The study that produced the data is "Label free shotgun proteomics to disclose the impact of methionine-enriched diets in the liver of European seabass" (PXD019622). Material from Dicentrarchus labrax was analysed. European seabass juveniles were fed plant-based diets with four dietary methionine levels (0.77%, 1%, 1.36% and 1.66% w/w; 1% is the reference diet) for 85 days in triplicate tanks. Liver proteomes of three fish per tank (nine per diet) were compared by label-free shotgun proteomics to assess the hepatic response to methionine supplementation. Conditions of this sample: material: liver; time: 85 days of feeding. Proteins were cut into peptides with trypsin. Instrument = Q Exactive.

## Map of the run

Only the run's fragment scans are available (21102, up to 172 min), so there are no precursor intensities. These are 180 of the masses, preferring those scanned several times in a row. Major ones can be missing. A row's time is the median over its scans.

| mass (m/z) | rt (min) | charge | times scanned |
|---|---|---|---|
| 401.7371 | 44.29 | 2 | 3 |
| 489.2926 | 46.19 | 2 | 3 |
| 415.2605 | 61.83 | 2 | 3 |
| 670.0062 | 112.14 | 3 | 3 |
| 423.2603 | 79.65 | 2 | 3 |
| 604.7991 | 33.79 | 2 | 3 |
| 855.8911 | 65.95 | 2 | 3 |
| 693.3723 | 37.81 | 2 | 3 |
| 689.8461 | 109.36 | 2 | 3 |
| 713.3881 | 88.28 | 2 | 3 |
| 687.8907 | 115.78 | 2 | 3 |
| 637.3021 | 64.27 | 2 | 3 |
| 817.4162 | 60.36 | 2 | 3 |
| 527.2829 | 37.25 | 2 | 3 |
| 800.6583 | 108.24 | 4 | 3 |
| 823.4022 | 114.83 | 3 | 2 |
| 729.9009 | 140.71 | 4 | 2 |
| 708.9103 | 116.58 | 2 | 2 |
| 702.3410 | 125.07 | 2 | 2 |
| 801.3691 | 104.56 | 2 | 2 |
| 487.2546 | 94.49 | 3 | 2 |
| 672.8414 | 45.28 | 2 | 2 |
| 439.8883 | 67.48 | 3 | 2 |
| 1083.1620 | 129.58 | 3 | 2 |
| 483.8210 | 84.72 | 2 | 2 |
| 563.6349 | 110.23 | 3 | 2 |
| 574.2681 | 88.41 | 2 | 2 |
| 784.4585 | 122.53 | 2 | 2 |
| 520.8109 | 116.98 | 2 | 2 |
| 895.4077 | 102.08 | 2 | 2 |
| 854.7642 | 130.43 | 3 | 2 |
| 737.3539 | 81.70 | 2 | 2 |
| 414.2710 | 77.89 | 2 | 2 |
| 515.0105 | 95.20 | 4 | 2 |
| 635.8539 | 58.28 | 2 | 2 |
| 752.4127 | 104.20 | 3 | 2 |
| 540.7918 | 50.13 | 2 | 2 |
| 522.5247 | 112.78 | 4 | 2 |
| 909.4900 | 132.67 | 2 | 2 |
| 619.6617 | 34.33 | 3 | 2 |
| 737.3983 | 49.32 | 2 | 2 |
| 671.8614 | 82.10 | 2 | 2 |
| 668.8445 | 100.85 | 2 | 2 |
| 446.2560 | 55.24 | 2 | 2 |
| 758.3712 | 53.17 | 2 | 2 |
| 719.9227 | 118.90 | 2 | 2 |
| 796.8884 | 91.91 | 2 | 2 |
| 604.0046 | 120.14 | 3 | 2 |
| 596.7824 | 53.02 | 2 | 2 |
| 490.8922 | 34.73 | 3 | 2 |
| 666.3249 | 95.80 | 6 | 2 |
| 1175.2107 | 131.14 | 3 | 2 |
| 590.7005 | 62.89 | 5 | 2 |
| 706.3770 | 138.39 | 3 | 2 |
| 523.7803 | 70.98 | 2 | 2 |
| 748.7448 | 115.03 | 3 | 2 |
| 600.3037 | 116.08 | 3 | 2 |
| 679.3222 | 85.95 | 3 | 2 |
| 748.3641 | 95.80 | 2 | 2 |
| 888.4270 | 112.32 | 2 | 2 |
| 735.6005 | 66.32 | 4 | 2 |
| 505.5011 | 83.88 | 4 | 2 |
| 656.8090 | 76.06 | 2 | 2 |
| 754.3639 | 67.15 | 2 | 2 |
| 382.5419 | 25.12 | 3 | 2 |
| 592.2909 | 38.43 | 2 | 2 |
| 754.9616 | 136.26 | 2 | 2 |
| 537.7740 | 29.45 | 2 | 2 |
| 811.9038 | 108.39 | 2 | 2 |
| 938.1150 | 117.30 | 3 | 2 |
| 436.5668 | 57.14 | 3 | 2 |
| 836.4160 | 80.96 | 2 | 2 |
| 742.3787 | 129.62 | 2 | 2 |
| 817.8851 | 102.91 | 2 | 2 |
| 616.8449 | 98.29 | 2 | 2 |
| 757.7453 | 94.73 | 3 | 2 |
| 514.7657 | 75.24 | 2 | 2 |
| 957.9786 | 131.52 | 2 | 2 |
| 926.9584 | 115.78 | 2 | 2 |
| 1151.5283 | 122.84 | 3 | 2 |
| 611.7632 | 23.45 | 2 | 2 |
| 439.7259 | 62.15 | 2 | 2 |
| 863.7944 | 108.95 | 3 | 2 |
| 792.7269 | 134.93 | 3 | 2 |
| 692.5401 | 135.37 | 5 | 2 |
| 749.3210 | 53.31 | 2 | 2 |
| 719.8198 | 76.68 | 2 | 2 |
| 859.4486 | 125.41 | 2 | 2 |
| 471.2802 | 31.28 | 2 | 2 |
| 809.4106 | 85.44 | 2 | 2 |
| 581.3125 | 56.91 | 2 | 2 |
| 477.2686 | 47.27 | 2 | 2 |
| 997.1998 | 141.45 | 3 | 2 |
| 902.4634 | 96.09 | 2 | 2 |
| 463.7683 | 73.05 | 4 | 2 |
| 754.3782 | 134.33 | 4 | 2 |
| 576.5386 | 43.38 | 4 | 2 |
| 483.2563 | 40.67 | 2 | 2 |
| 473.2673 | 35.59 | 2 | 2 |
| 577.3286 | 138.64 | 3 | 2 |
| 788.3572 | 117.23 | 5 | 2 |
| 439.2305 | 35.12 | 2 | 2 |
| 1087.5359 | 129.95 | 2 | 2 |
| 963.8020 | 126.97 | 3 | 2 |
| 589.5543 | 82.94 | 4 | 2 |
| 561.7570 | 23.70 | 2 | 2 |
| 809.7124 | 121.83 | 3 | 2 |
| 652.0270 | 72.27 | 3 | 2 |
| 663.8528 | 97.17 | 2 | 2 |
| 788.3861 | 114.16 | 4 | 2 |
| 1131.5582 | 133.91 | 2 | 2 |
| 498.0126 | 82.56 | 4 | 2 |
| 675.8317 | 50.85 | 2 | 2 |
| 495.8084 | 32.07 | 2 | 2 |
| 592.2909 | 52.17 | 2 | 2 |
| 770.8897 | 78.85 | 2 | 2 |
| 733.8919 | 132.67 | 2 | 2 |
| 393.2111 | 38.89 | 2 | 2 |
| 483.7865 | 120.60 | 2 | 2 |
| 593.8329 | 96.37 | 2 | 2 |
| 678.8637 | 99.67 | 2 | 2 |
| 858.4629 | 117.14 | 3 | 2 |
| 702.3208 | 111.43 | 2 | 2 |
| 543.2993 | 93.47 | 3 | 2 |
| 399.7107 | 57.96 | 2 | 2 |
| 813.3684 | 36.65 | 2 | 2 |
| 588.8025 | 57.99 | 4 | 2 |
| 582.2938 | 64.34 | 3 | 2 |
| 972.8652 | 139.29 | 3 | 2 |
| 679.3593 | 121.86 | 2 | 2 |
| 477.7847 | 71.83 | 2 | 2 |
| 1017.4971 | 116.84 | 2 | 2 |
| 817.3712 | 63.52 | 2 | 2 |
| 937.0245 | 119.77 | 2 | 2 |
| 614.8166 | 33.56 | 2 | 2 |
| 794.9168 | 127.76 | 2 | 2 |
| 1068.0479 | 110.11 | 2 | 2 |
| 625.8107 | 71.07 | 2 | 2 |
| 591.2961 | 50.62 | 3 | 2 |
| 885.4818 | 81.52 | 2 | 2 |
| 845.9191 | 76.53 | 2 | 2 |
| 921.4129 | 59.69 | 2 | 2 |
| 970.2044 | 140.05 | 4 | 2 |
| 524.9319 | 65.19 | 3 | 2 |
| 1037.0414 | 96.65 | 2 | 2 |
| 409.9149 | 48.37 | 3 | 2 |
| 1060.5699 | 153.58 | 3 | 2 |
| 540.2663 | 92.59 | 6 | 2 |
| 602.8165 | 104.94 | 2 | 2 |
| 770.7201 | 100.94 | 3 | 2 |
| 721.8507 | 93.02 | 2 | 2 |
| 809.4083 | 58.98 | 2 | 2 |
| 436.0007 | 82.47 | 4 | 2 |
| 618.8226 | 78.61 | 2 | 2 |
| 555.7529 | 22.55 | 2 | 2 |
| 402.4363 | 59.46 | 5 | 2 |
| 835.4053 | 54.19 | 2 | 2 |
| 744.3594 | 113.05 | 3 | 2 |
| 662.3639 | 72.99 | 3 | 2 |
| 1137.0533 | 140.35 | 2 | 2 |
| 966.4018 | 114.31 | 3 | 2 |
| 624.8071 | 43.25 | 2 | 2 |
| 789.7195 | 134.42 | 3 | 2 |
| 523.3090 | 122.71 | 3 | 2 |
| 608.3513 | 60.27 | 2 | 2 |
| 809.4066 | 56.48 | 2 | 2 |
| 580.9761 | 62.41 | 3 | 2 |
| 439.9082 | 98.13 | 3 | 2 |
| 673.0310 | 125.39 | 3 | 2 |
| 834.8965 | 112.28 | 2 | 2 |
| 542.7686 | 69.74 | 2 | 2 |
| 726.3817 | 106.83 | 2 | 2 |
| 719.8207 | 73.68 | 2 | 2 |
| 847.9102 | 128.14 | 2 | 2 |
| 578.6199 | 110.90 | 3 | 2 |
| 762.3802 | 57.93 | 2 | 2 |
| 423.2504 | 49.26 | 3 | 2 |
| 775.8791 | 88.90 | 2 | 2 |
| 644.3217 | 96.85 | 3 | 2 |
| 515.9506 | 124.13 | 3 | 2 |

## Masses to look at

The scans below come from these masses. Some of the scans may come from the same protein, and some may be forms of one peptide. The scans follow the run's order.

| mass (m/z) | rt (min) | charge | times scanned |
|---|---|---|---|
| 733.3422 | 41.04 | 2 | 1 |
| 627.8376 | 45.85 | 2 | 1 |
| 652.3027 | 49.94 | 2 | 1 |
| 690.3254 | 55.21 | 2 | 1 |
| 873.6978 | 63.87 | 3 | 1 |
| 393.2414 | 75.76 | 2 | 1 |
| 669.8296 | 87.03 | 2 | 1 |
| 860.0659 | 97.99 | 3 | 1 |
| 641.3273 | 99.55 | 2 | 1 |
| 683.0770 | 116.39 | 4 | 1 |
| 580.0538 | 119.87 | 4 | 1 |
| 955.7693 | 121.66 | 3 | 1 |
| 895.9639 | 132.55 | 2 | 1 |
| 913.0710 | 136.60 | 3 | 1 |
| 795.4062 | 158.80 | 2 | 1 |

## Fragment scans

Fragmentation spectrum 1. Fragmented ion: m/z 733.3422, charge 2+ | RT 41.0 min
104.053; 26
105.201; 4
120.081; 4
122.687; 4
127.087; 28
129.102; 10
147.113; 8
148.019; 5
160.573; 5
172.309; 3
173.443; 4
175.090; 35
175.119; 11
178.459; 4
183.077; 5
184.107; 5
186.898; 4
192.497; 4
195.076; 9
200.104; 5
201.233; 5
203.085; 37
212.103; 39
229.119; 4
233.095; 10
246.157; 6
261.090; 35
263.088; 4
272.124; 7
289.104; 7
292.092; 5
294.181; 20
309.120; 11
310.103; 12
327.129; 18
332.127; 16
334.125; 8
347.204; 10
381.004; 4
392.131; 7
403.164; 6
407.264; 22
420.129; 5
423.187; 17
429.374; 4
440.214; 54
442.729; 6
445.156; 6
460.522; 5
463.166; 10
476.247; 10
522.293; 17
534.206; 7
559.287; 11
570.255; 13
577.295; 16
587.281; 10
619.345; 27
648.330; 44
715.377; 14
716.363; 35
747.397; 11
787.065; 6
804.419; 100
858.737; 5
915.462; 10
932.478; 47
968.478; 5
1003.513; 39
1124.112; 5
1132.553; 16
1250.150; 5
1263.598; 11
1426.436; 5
Best candidate: AMMEAQGVATETAR
Match confidence: confident
Close rivals: none in contention
Annotated peaks: 804.419 is y8, 932.478 is y9, 648.330 is y6, 1003.513 is y10, 203.085 is b2, 175.090 is a2, 261.090 is internal ME, 104.053 is Imm-M, 577.295 is y5, 332.127 is internal MEA, 1132.553 is y11, 747.397 is y7, 1263.598 is y12, 175.119 is y1, 559.287 is y5-H2O, 233.095 is internal ME-CO, 463.166 is b4, 915.462 is y9-NH3, 347.204 is y3, 476.247 is y4, 334.125 is b3, 392.131 is internal MME, 534.206 is b5, 445.156 is b4-H2O, 246.157 is y2, 200.104 is internal AQ, 263.088 is internal MM

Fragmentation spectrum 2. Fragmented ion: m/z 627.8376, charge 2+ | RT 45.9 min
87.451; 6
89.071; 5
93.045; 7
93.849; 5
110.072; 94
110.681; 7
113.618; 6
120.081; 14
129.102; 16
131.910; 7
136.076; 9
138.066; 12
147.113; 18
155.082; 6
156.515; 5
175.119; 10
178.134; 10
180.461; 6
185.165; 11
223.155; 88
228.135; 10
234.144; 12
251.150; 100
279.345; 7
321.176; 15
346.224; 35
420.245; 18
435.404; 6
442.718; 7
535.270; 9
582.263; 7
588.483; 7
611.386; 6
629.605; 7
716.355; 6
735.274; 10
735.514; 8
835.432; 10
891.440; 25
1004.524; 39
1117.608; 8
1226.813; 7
Best candidate: HLIGGLEDVSSK
Match confidence: confident
Close rivals: none in contention
Annotated peaks: 251.150 is b2, 110.072 is Imm-H, 223.155 is a2, 1004.524 is y10, 346.224 is b3-H2O, 891.440 is y9, 420.245 is y4, 147.113 is y1, 129.102 is y1-H2O, 321.176 is y3, 234.144 is y2, 835.432 is b8, 228.135 is internal IGG, 535.270 is y5, 1117.608 is y11

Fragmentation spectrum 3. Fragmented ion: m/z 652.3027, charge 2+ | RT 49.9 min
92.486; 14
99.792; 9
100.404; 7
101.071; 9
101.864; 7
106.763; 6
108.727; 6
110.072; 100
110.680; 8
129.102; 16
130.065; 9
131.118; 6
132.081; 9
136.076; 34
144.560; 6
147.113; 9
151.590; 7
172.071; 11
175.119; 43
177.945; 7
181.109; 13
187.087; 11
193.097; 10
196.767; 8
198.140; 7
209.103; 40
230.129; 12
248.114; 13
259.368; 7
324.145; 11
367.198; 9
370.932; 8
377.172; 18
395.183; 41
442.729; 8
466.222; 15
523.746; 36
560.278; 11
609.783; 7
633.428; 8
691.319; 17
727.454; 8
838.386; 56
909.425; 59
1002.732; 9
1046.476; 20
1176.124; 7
Best candidate: AWHAFMQAADR
Match confidence: confident
Close rivals: none in contention
Annotated peaks: 110.072 is Imm-H, 909.425 is y8, 838.386 is y7, 175.119 is y1, 395.183 is b3, 209.103 is internal HA, 523.746 is y9++, 1046.476 is y9, 377.172 is b3-H2O, 691.319 is y6, 466.222 is b4, 181.109 is internal HA-CO, 230.129 is a2, 324.145 is internal WH, 560.278 is y5, 101.071 is Imm-Q

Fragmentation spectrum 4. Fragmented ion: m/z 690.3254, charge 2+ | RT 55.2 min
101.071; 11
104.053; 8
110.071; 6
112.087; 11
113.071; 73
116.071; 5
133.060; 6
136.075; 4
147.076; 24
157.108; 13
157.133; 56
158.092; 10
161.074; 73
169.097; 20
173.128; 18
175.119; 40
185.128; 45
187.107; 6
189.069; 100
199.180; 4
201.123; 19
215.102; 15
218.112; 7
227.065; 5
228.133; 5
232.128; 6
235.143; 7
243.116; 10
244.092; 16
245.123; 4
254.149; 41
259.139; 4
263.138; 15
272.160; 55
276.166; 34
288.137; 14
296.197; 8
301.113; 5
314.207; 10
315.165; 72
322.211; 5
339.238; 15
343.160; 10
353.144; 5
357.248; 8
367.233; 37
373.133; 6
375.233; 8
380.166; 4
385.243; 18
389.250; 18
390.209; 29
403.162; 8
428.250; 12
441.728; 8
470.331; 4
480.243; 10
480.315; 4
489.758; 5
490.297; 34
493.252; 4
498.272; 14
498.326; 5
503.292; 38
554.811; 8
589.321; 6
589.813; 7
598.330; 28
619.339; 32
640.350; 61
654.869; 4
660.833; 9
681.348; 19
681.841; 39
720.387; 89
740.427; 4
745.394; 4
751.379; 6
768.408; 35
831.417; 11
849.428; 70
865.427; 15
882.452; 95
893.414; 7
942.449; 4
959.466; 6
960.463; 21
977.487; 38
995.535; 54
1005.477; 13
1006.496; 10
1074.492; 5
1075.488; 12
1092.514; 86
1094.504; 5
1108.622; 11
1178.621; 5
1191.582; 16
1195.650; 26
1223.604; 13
Best candidate: GMVDQETETLTR
Match confidence: confident
Close rivals: none in contention
Annotated peaks: 189.069 is b2, 720.387 is y6, 1092.514 is y9, 161.074 is a2, 849.428 is y7, 175.119 is y1, 977.487 is y8, 276.166 is y2, 490.297 is y4, 619.339 is y5, 960.463 is y8-NH3, 389.250 is y3, 1191.582 is y10, 288.137 is b3, 157.108 is y1-H2O, 1075.488 is y9-NH3, 831.417 is y7-H2O, 112.087 is Imm-R-NH3, 101.071 is Imm-Q, 343.160 is internal VDQ, 480.243 is y8-H2O++, 158.092 is y1-NH3, 104.053 is Imm-M, 403.162 is b4, 373.133 is internal DQE, 259.139 is y2-NH3
Further peaks fit a co-eluting peptide: ALSLLNQHLNTR (2+, m/z 690.39): 185.128 is b2, 272.160 is b3, 385.243 is b4, 390.209 is y3, 498.326 is b5, 503.292 is y4, 640.350 is y5, 740.427 is b7, 768.408 is y6, 882.452 is y7, 995.535 is y8, 1108.622 is y9, 1195.650 is y10

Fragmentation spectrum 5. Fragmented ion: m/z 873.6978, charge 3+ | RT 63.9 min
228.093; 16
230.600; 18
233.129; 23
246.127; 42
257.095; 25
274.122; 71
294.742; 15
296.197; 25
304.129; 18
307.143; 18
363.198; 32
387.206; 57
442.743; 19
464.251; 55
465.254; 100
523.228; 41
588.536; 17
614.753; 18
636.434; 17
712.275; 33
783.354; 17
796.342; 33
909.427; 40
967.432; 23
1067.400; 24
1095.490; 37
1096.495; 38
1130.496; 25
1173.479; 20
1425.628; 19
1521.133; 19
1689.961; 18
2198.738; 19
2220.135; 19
Best candidate: IC[+57.0215]LVC[+57.0215]SDEASGC[+57.0215]HYGVVTC[+57.0215]GSC[+57.0215]K
Match confidence: probable
Close rivals: none in contention
Annotated peaks: 274.122 is b2, 387.206 is b3, 246.127 is a2, 712.275 is y6, 1130.496 is y10, 1067.400 is y19++, 967.432 is y9, 1173.479 is y21++, 307.143 is y2

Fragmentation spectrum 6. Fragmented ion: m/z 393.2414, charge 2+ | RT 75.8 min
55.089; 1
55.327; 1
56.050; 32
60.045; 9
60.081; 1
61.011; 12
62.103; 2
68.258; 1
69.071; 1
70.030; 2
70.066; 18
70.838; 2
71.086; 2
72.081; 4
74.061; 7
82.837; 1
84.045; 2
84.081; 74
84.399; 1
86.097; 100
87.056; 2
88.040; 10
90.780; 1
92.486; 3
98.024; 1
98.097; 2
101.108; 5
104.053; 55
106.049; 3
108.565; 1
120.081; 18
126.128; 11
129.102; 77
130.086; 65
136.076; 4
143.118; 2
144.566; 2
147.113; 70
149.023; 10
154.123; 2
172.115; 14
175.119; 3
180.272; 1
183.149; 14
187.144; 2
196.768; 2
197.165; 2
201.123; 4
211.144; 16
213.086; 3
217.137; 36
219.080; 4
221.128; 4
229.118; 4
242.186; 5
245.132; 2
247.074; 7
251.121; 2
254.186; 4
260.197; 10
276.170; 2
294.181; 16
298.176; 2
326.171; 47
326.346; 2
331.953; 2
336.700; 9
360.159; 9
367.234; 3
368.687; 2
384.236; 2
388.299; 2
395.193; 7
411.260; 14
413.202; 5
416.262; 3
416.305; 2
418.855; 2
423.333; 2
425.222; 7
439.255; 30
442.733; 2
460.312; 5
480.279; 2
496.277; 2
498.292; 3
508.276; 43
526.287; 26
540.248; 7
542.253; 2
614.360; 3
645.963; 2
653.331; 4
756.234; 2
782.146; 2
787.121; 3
Best candidate: SIPDLIK
Match confidence: possible
Close rivals: SLPDILK (unlikely)
Annotated peaks under the best match: 86.097 is Imm-L/I, 129.102 is y1-H2O, 84.081 is Imm-K-NH3, 147.113 is y1, 130.086 is y1-NH3, 326.171 is internal IPD, 508.276 is b5-H2O, 439.255 is internal IPDL, 526.287 is b5, 70.066 is Imm-P, 260.197 is y2, 88.040 is Imm-D, 60.045 is a1, 395.193 is b4-H2O, 242.186 is y2-H2O, 101.108 is Imm-K, 413.202 is b4, 201.123 is b2, 498.292 is a5, 384.236 is parent-H2O++, 298.176 is b3

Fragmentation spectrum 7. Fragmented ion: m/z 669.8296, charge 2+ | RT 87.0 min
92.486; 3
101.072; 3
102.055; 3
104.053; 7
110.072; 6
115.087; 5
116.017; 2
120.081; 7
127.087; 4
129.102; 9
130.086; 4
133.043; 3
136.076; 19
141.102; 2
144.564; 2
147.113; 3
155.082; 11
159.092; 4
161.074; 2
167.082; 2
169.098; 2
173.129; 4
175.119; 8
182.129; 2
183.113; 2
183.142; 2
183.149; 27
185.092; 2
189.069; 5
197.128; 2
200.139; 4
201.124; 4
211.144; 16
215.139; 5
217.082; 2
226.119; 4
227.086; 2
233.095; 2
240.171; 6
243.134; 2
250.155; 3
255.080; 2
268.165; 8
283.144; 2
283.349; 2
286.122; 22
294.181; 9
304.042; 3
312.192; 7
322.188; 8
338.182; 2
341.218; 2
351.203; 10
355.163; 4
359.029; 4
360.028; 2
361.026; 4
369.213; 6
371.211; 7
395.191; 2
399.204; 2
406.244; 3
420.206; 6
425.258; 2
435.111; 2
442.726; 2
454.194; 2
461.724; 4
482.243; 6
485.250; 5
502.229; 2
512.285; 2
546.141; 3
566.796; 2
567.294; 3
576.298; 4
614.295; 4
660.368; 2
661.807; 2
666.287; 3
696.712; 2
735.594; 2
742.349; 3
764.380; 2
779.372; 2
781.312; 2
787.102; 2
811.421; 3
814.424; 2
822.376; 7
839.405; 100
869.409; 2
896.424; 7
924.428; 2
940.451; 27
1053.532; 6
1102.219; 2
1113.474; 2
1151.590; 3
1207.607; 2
Best candidate: MGPLTPQEFYR
Match confidence: confident
Close rivals: none in contention
Annotated peaks: 839.405 is y6, 183.149 is internal PL-CO, 940.451 is y7, 286.122 is b3, 136.076 is Imm-Y, 211.144 is internal PL, 155.082 is internal GP, 294.181 is internal PLT-H2O, 175.119 is y1, 268.165 is internal GPL, 371.211 is a4, 104.053 is Imm-M, 312.192 is internal PLT, 120.081 is Imm-F, 822.376 is y6-NH3, 482.243 is b5-H2O, 420.206 is y6++, 1053.532 is y8, 369.213 is internal GPLT, 485.250 is y3, 215.139 is internal LT, 189.069 is b2, 226.119 is internal PQ, 461.724 is y7-H2O++, 614.295 is y4, 127.087 is internal GP-CO, 355.163 is internal PQE, 101.072 is Imm-Q, 742.349 is y5, 567.294 is y9-H2O++ isotope, 102.055 is Imm-E, 566.796 is y9-H2O++, 338.182 is y2, 1207.607 is y10, 197.128 is internal LT-H2O, 502.229 is internal PQEF, 399.204 is b4, 161.074 is a2

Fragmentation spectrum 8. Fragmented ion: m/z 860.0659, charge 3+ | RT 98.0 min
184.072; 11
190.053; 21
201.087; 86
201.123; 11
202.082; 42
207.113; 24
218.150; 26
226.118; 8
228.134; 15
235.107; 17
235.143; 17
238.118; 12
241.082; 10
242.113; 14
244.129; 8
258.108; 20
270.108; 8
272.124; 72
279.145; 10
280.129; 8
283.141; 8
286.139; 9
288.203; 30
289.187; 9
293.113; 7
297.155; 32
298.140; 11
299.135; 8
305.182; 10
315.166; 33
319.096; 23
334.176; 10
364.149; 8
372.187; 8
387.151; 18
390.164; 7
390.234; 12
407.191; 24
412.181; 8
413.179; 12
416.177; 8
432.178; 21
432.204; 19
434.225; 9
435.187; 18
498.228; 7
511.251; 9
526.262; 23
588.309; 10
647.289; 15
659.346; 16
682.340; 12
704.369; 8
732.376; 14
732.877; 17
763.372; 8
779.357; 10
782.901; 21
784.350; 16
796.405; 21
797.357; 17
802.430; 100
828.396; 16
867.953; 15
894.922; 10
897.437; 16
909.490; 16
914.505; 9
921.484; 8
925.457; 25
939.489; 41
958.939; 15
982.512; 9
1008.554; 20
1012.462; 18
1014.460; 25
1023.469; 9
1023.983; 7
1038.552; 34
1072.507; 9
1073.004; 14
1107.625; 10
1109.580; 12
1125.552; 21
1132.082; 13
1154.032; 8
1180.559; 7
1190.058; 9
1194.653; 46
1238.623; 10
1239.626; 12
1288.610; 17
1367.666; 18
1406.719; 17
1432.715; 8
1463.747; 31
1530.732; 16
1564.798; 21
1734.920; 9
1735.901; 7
Best candidate: AEAYVQEEQYEEAIKDYETAAK
Match confidence: confident
Close rivals: none in contention
Annotated peaks: 201.087 is b2, 272.124 is b3, 1038.552 is y9, 218.150 is y2, 1014.460 is y17-NH3++, 925.457 is y8, 407.191 is a4, 387.151 is internal QEE, 1367.666 is y12, 435.187 is b4, 1530.732 is y13, 958.939 is y16++, 1073.004 is y18++ isotope, 390.234 is y4, 1239.626 is y11 isotope, 682.340 is y6, 1109.580 is y10, 201.123 is y2-NH3, 1238.623 is y11, 334.176 is internal AYV, 779.357 is y7-H2O, 1072.507 is y18++, 289.187 is y3, 244.129 is a3, 1154.032 is y19++, 364.149 is internal EAY
Further peaks fit a co-eluting peptide: NSLGGSVDLGLTGPDGVVHPSLAESAK (3+, m/z 859.78): 202.082 is b2, 305.182 is y3, 315.166 is b3, 372.187 is b4, 434.225 is y4, 802.430 is y8, 939.489 is y9, 1194.653 is y12, 1406.719 is y14, 1463.747 is y15, 1564.798 is y16

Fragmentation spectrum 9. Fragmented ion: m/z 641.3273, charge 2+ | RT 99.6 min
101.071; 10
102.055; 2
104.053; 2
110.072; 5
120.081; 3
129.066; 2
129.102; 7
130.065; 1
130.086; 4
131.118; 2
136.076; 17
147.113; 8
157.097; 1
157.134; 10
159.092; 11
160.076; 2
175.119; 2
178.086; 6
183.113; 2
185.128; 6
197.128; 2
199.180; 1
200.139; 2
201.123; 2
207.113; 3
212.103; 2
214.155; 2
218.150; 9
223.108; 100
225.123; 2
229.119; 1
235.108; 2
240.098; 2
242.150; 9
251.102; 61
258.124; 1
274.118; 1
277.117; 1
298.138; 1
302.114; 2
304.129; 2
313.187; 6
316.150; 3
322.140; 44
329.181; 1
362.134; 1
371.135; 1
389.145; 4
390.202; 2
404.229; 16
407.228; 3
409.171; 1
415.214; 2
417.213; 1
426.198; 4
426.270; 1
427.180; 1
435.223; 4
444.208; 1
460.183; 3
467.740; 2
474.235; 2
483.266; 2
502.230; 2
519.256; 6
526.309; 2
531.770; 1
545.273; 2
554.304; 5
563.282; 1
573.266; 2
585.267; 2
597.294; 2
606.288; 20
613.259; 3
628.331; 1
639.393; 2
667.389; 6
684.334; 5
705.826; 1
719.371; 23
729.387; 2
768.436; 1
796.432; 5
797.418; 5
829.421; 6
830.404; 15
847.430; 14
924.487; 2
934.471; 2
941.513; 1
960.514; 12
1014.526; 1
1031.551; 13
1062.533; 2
Best candidate: SYALQLSDWAK
Match confidence: confident
Close rivals: none in contention
Annotated peaks: 223.108 is a2, 251.102 is b2, 322.140 is b3, 719.371 is y6, 606.288 is y5, 136.076 is Imm-Y, 404.229 is y3, 830.404 is y7-NH3, 847.430 is y7, 1031.551 is y9, 960.514 is y8, 159.092 is Imm-W, 157.134 is internal AL-CO, 101.071 is Imm-Q, 218.150 is y2, 242.150 is internal LQ, 147.113 is y1, 129.102 is y1-H2O, 519.256 is y4, 829.421 is y7-H2O, 185.128 is internal AL, 313.187 is internal ALQ, 389.145 is internal SDW, 435.223 is b4, 130.086 is y1-NH3, 460.183 is internal SDWA, 407.228 is a4, 316.150 is internal LSD, 207.113 is internal YA-CO, 200.139 is y2-H2O, 235.108 is internal YA, 201.123 is y2-NH3, 304.129 is b3-H2O, 502.230 is y4-NH3, 214.155 is internal LQ-CO, 302.114 is internal DW, 545.273 is b5-H2O, 415.214 is y7-H2O++, 417.213 is b4-H2O, 444.208 is internal QLSD, 1014.526 is y9-NH3, 298.138 is internal LSD-H2O, 563.282 is b5, 371.135 is internal SDW-H2O, 329.181 is internal QLS, 426.270 is internal ALQL, 274.118 is internal DW-CO, 258.124 is internal WA
Further peaks fit a co-eluting peptide: RPQTALEQQVESMGAHLSAYTSR (4+, m/z 640.82): 175.119 is y1, 483.266 is b4, 554.304 is b5, 597.294 is y5, 667.389 is b6, 684.334 is y6, 796.432 is b7, 797.418 is y7, 924.487 is b8, 934.471 is y8, 1062.533 is y10

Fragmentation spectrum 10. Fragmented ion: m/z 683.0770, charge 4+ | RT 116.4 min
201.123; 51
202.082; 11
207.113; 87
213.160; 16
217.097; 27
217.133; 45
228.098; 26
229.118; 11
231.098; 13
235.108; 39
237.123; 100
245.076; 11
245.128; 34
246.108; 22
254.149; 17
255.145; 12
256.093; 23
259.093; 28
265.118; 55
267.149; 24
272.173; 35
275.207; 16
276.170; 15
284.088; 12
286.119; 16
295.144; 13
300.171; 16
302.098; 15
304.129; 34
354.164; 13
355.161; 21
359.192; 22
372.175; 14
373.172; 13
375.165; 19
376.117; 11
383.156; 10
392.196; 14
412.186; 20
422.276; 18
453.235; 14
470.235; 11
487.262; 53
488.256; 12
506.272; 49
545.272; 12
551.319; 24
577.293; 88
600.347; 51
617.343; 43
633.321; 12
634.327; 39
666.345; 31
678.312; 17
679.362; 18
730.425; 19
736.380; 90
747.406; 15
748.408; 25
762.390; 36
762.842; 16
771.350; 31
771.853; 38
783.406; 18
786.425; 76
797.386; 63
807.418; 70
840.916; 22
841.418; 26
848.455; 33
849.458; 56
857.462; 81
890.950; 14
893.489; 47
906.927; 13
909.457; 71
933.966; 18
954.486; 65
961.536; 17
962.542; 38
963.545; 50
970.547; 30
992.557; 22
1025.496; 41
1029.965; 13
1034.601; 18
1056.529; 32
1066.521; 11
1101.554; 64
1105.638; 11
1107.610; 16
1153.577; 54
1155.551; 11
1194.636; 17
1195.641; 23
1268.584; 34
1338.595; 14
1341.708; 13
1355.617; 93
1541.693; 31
Best candidate: no confident match
A peptide near this m/z would explain some peaks: TYFFAGPIYMR (2+, m/z 683.34): 265.118 is b2, 412.186 is b3, 679.362 is y5, 736.380 is y6, 807.418 is y7, 954.486 is y8, 1101.554 is y9

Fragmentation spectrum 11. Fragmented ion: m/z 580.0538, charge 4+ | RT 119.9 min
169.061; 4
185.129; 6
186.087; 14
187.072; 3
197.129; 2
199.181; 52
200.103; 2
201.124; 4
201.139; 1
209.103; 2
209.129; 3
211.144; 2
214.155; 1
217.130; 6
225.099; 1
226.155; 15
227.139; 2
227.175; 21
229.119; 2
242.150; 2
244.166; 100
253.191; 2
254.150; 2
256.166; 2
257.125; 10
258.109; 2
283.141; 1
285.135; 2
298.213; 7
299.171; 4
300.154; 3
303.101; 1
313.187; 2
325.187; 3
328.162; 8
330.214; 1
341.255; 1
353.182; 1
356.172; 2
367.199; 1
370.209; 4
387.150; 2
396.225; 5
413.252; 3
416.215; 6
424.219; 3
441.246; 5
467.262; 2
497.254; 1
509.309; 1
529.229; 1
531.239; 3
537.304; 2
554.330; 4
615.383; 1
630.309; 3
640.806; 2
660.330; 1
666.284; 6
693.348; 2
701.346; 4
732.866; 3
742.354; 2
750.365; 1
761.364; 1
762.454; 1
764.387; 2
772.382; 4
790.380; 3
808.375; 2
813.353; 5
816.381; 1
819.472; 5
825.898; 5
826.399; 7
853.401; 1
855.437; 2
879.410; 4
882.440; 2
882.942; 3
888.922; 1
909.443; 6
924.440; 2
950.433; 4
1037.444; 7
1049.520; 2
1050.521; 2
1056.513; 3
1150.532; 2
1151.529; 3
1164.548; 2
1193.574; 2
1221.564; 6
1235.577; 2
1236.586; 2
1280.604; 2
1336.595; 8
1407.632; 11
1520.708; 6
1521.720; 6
Best candidate: LLAAGQLADALSHFHAAVDGDPK
Match confidence: confident
Close rivals: none in contention
Annotated peaks: 244.166 is y2, 199.181 is a2, 227.175 is b2, 226.155 is y2-H2O, 186.087 is internal GQ, 257.125 is internal AGQ, 328.162 is internal AAGQ, 298.213 is b3, 826.399 is y16++ isotope, 185.129 is internal LA, 909.443 is y9, 416.215 is y4, 825.898 is y16++, 299.171 is internal GQL, 701.346 is y7, 772.382 is y8, 370.209 is internal AGQL, 201.124 is internal LS, 554.330 is b6, 531.239 is y5, 1056.513 is y10, 732.866 is y14++, 790.380 is y15++, 882.942 is y17++ isotope, 187.072 is internal AD, 300.154 is internal LAD, 630.309 is y6, 882.440 is y17++, 256.166 is internal LAA, 242.150 is internal QL, 285.135 is internal HF, 200.103 is internal AAG, 258.109 is internal ADA, 640.806 is y12++, 313.187 is internal QLA, 227.139 is y2-NH3, 1280.604 is y12, 356.172 is internal FHA, 1193.574 is y11, 387.150 is internal VDGD, 209.103 is internal HA, 537.304 is b6-NH3, 225.099 is internal SH, 214.155 is internal QL-CO

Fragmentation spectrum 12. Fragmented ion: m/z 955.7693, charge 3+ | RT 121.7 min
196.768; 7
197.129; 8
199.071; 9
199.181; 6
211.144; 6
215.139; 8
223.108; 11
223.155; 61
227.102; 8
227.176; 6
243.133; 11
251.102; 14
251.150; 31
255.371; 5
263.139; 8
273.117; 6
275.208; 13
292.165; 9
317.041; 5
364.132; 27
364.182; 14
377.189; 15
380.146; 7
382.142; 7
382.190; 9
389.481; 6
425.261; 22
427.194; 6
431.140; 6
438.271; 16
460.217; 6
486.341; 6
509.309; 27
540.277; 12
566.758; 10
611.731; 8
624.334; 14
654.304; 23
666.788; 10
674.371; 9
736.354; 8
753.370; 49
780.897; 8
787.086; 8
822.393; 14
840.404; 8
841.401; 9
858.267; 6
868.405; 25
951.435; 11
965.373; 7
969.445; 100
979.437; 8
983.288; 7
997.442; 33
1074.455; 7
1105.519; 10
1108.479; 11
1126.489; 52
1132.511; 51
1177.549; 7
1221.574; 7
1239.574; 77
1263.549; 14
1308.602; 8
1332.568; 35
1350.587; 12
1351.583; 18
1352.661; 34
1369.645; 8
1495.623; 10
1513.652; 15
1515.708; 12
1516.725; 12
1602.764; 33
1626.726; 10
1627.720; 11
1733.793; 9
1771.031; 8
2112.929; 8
Best candidate: HIMGTNVSEYMSYLLEEDEDAYKK
Match confidence: confident
Close rivals: none in contention
Annotated peaks: 969.445 is b9, 1239.574 is y10, 223.155 is a2, 1126.489 is y9, 1132.511 is b10, 753.370 is b7, 1332.568 is b12-H2O, 1352.661 is y11, 1602.764 is y13, 997.442 is y8, 251.150 is b2, 364.132 is internal YMS-H2O, 509.309 is y4, 868.405 is y7, 654.304 is b6, 1351.583 is b23-NH3++, 438.271 is y3, 1513.652 is b13, 377.189 is b7++, 624.334 is y5, 364.182 is b3-H2O, 251.102 is internal SY, 1263.549 is b11, 822.393 is b8-H2O, 275.208 is y2, 1350.587 is b12, 1515.708 is y12, 223.108 is internal SY-CO, 951.435 is b9-H2O, 1108.479 is y9-H2O, 243.133 is internal LE, 1627.720 is b14 isotope, 566.758 is b10++, 666.788 is b12-H2O++, 1495.623 is b13-H2O, 1626.726 is b14, 292.165 is internal YK, 382.190 is b3, 1733.793 is y14, 841.401 is b8 isotope, 979.437 is y8-H2O, 840.404 is b8, 215.139 is internal LE-CO, 2112.929 is b18, 1221.574 is y10-H2O, 382.142 is internal YMS, 380.146 is internal SEY, 273.117 is internal GTN, 431.140 is internal DEDA, 199.181 is internal LL-CO, 227.176 is internal LL

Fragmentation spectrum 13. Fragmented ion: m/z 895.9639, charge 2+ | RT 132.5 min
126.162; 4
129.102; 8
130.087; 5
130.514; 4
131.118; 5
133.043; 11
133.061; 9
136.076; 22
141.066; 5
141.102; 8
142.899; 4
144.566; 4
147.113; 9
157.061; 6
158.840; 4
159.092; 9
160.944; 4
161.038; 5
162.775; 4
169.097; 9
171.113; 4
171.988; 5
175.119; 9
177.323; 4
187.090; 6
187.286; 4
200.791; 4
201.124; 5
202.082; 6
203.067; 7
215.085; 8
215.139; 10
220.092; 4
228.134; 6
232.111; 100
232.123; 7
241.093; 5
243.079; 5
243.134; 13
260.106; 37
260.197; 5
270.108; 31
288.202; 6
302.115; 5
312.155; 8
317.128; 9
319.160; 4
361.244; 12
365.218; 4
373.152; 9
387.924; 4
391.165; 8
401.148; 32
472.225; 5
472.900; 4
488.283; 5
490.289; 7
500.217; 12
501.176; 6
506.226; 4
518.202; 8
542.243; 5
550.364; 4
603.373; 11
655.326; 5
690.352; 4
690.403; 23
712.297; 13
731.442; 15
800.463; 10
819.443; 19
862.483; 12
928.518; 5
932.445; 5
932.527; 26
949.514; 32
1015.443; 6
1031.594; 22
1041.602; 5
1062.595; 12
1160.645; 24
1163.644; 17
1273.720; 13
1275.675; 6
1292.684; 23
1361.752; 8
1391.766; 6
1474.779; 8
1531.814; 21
Best candidate: C[+57.0215]VGNSLEVIESLETLK
Match confidence: confident
Close rivals: none in contention
Annotated peaks: 232.111 is a2, 260.106 is b2, 932.527 is y8, 1160.645 is y10, 690.403 is y6, 1031.594 is y9, 1531.814 is y14, 819.443 is y7, 1273.720 is y11, 243.134 is internal LE, 361.244 is y3, 133.043 is a1, 603.373 is y5, 215.139 is internal TL, 147.113 is y1, 317.128 is b3, 129.102 is y1-H2O, 518.202 is b5, 1474.779 is y13, 490.289 is y4, 202.082 is internal NS, 501.176 is b5-NH3, 260.197 is y2, 201.124 is internal SL, 130.087 is y1-NH3

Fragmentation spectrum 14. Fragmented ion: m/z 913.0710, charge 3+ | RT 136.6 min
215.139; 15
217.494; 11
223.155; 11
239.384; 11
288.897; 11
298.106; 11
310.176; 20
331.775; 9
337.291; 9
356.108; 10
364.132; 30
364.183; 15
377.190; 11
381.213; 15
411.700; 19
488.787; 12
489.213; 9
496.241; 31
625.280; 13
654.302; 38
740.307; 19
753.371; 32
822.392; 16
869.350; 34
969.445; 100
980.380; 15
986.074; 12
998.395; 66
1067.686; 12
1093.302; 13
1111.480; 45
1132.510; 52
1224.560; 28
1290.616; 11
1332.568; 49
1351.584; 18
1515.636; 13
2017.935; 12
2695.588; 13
Compared with scan 12, the neutral mass is about 128.09 Da lighter. The peaks in common include that scan's b6, b7, b7++, b9 and b10. Shifted by that mass: scan 12's y3 to 310.176 (y2 here), y4 to 381.213 (y3 here), y5 to 496.241 (y4 here), y7 to 740.307 (y6 here), y8 to 869.350 (y7 here).
Best candidate: HIMGTNVSEYMSYLLEEDEDAYK
Match confidence: confident
Close rivals: none in contention
Annotated peaks: 969.445 is b9, 998.395 is y8, 1132.510 is b10, 1332.568 is b12-H2O, 1111.480 is y9, 654.302 is b6, 869.350 is y7, 753.371 is b7, 496.241 is y4, 1224.560 is y10, 310.176 is y2, 740.307 is y6, 411.700 is b8-H2O++, 822.392 is b8-H2O, 364.183 is b3-H2O, 980.380 is y8-H2O, 381.213 is y3, 625.280 is y5, 377.190 is b7++, 223.155 is a2

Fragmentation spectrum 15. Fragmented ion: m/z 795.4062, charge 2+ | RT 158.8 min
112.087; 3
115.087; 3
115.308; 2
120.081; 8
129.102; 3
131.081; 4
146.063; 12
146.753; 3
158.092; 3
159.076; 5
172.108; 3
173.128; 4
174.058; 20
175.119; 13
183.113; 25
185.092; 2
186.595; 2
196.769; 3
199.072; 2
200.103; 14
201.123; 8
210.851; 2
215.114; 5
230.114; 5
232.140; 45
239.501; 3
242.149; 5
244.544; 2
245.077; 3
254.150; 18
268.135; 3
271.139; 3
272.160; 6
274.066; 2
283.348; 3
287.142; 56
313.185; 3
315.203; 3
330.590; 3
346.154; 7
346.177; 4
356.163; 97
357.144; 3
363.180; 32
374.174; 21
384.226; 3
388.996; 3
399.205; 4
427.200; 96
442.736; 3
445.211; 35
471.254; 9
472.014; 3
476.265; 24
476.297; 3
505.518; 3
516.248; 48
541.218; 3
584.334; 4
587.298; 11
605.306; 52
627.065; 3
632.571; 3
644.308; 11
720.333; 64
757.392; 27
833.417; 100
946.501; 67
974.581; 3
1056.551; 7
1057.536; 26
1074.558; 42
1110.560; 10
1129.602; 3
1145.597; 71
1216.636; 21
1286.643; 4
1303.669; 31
Best candidate: [+42.0106]-MLSAAQLLDELMGR
Match confidence: confident
Close rivals: none in contention
Annotated peaks: 833.417 is y7, 356.163 is b3-H2O, 427.200 is b4-H2O, 1145.597 is y10, 946.501 is y8, 720.333 is y6, 287.142 is b2, 605.306 is y5, 516.248 is b5, 232.140 is y2, 1074.558 is y9, 445.211 is b4, 363.180 is y3, 1303.669 is y12, 757.392 is b7, 1057.536 is y9-NH3, 183.113 is internal LS-H2O, 476.265 is y4, 1216.636 is y11, 374.174 is b3, 174.058 is b1, 254.150 is internal LSA-H2O, 200.103 is internal AQ, 175.119 is y1, 146.063 is a1, 587.298 is y5-H2O, 644.308 is b6, 201.123 is internal LS, 1056.551 is y9-H2O, 346.154 is y3-NH3, 272.160 is internal LSA, 230.114 is internal SAA, 242.149 is internal QL, 159.076 is internal SA, 215.114 is y2-NH3, 1286.643 is y12-NH3, 173.128 is internal LS-CO, 346.177 is a3, 131.081 is internal SA-CO, 313.185 is internal AQL, 271.139 is internal AAQ, 172.108 is internal AQ-CO, 112.087 is Imm-R-NH3, 158.092 is y1-NH3, 245.077 is internal DE, 384.226 is internal AAQL

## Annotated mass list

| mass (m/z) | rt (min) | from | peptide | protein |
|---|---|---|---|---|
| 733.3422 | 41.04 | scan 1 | AMMEAQGVATETAR | Thymidine phosphorylase (A0A8P4GJB3) |
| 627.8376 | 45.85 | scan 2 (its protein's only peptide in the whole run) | HLIGGLEDVSSK | cGMP-dependent protein kinase (A0A8C4HCU7) (rests on one peptide) |
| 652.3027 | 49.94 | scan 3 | AWHAFMQAADR | pacsin3 |
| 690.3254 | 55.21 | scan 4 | GMVDQETETLTR | Thymidine phosphorylase (A0A8P4GJB3) |
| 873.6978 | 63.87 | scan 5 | IC[+57.0215]LVC[+57.0215]SDEASGC[+57.0215]HYGVVTC[+57.0215]GSC[+57.0215]K | Glucocorticoid receptor (A0A8C4GKP9) |
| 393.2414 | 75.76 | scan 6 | SIPDLIK (I or L uncertain) | Thymidine phosphorylase (A0A8P4GJB3) |
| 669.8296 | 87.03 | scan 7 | MGPLTPQEFYR | Bleomycin hydrolase (A0A8C4E6G3) |
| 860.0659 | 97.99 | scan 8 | AEAYVQEEQYEEAIKDYETAAK | dnajc3a |
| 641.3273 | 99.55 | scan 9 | SYALQLSDWAK | pacsin3 |
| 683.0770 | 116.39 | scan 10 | unknown | - |
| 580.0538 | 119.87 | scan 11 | LLAAGQLADALSHFHAAVDGDPK | dnajc3a |
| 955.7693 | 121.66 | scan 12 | HIMGTNVSEYMSYLLEEDEDAYKK | Large ribosomal subunit protein uL18 (A0A8C4EIU4) |
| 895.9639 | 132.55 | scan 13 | C[+57.0215]VGNSLEVIESLETLK | Thymidine phosphorylase (A0A8P4GJB3) |
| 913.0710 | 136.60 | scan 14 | HIMGTNVSEYMSYLLEEDEDAYK | Large ribosomal subunit protein uL18 (A0A8C4EIU4) |
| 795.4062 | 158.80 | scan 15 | [+42.0106]-MLSAAQLLDELMGR | luc7l3 |

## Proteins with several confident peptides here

- Scans 1, 4, 6 and 13: 4 peptides of Thymidine phosphorylase (A0A8P4GJB3). These scans cover residues 2-8, 49-60, 247-262 and 312-325 of its 449 residues.
- Scans 3 and 9: 2 peptides of Protein kinase C and casein kinase substrate in neurons 3 (pacsin3, A0A8C4HFU8). These scans cover residues 53-63 and 81-91 of its 443 residues.
- Scans 8 and 11: 2 peptides of DnaJ homolog subfamily C member 3 (dnajc3a, A0A8P4KNF2). These scans cover residues 52-74 and 352-373 of its 505 residues.
- Scans 12 and 14: 2 peptides of Large ribosomal subunit protein uL18 (LOC127350220, A0A8C4EIU4). These scans cover residues 213-236 of its 312 residues.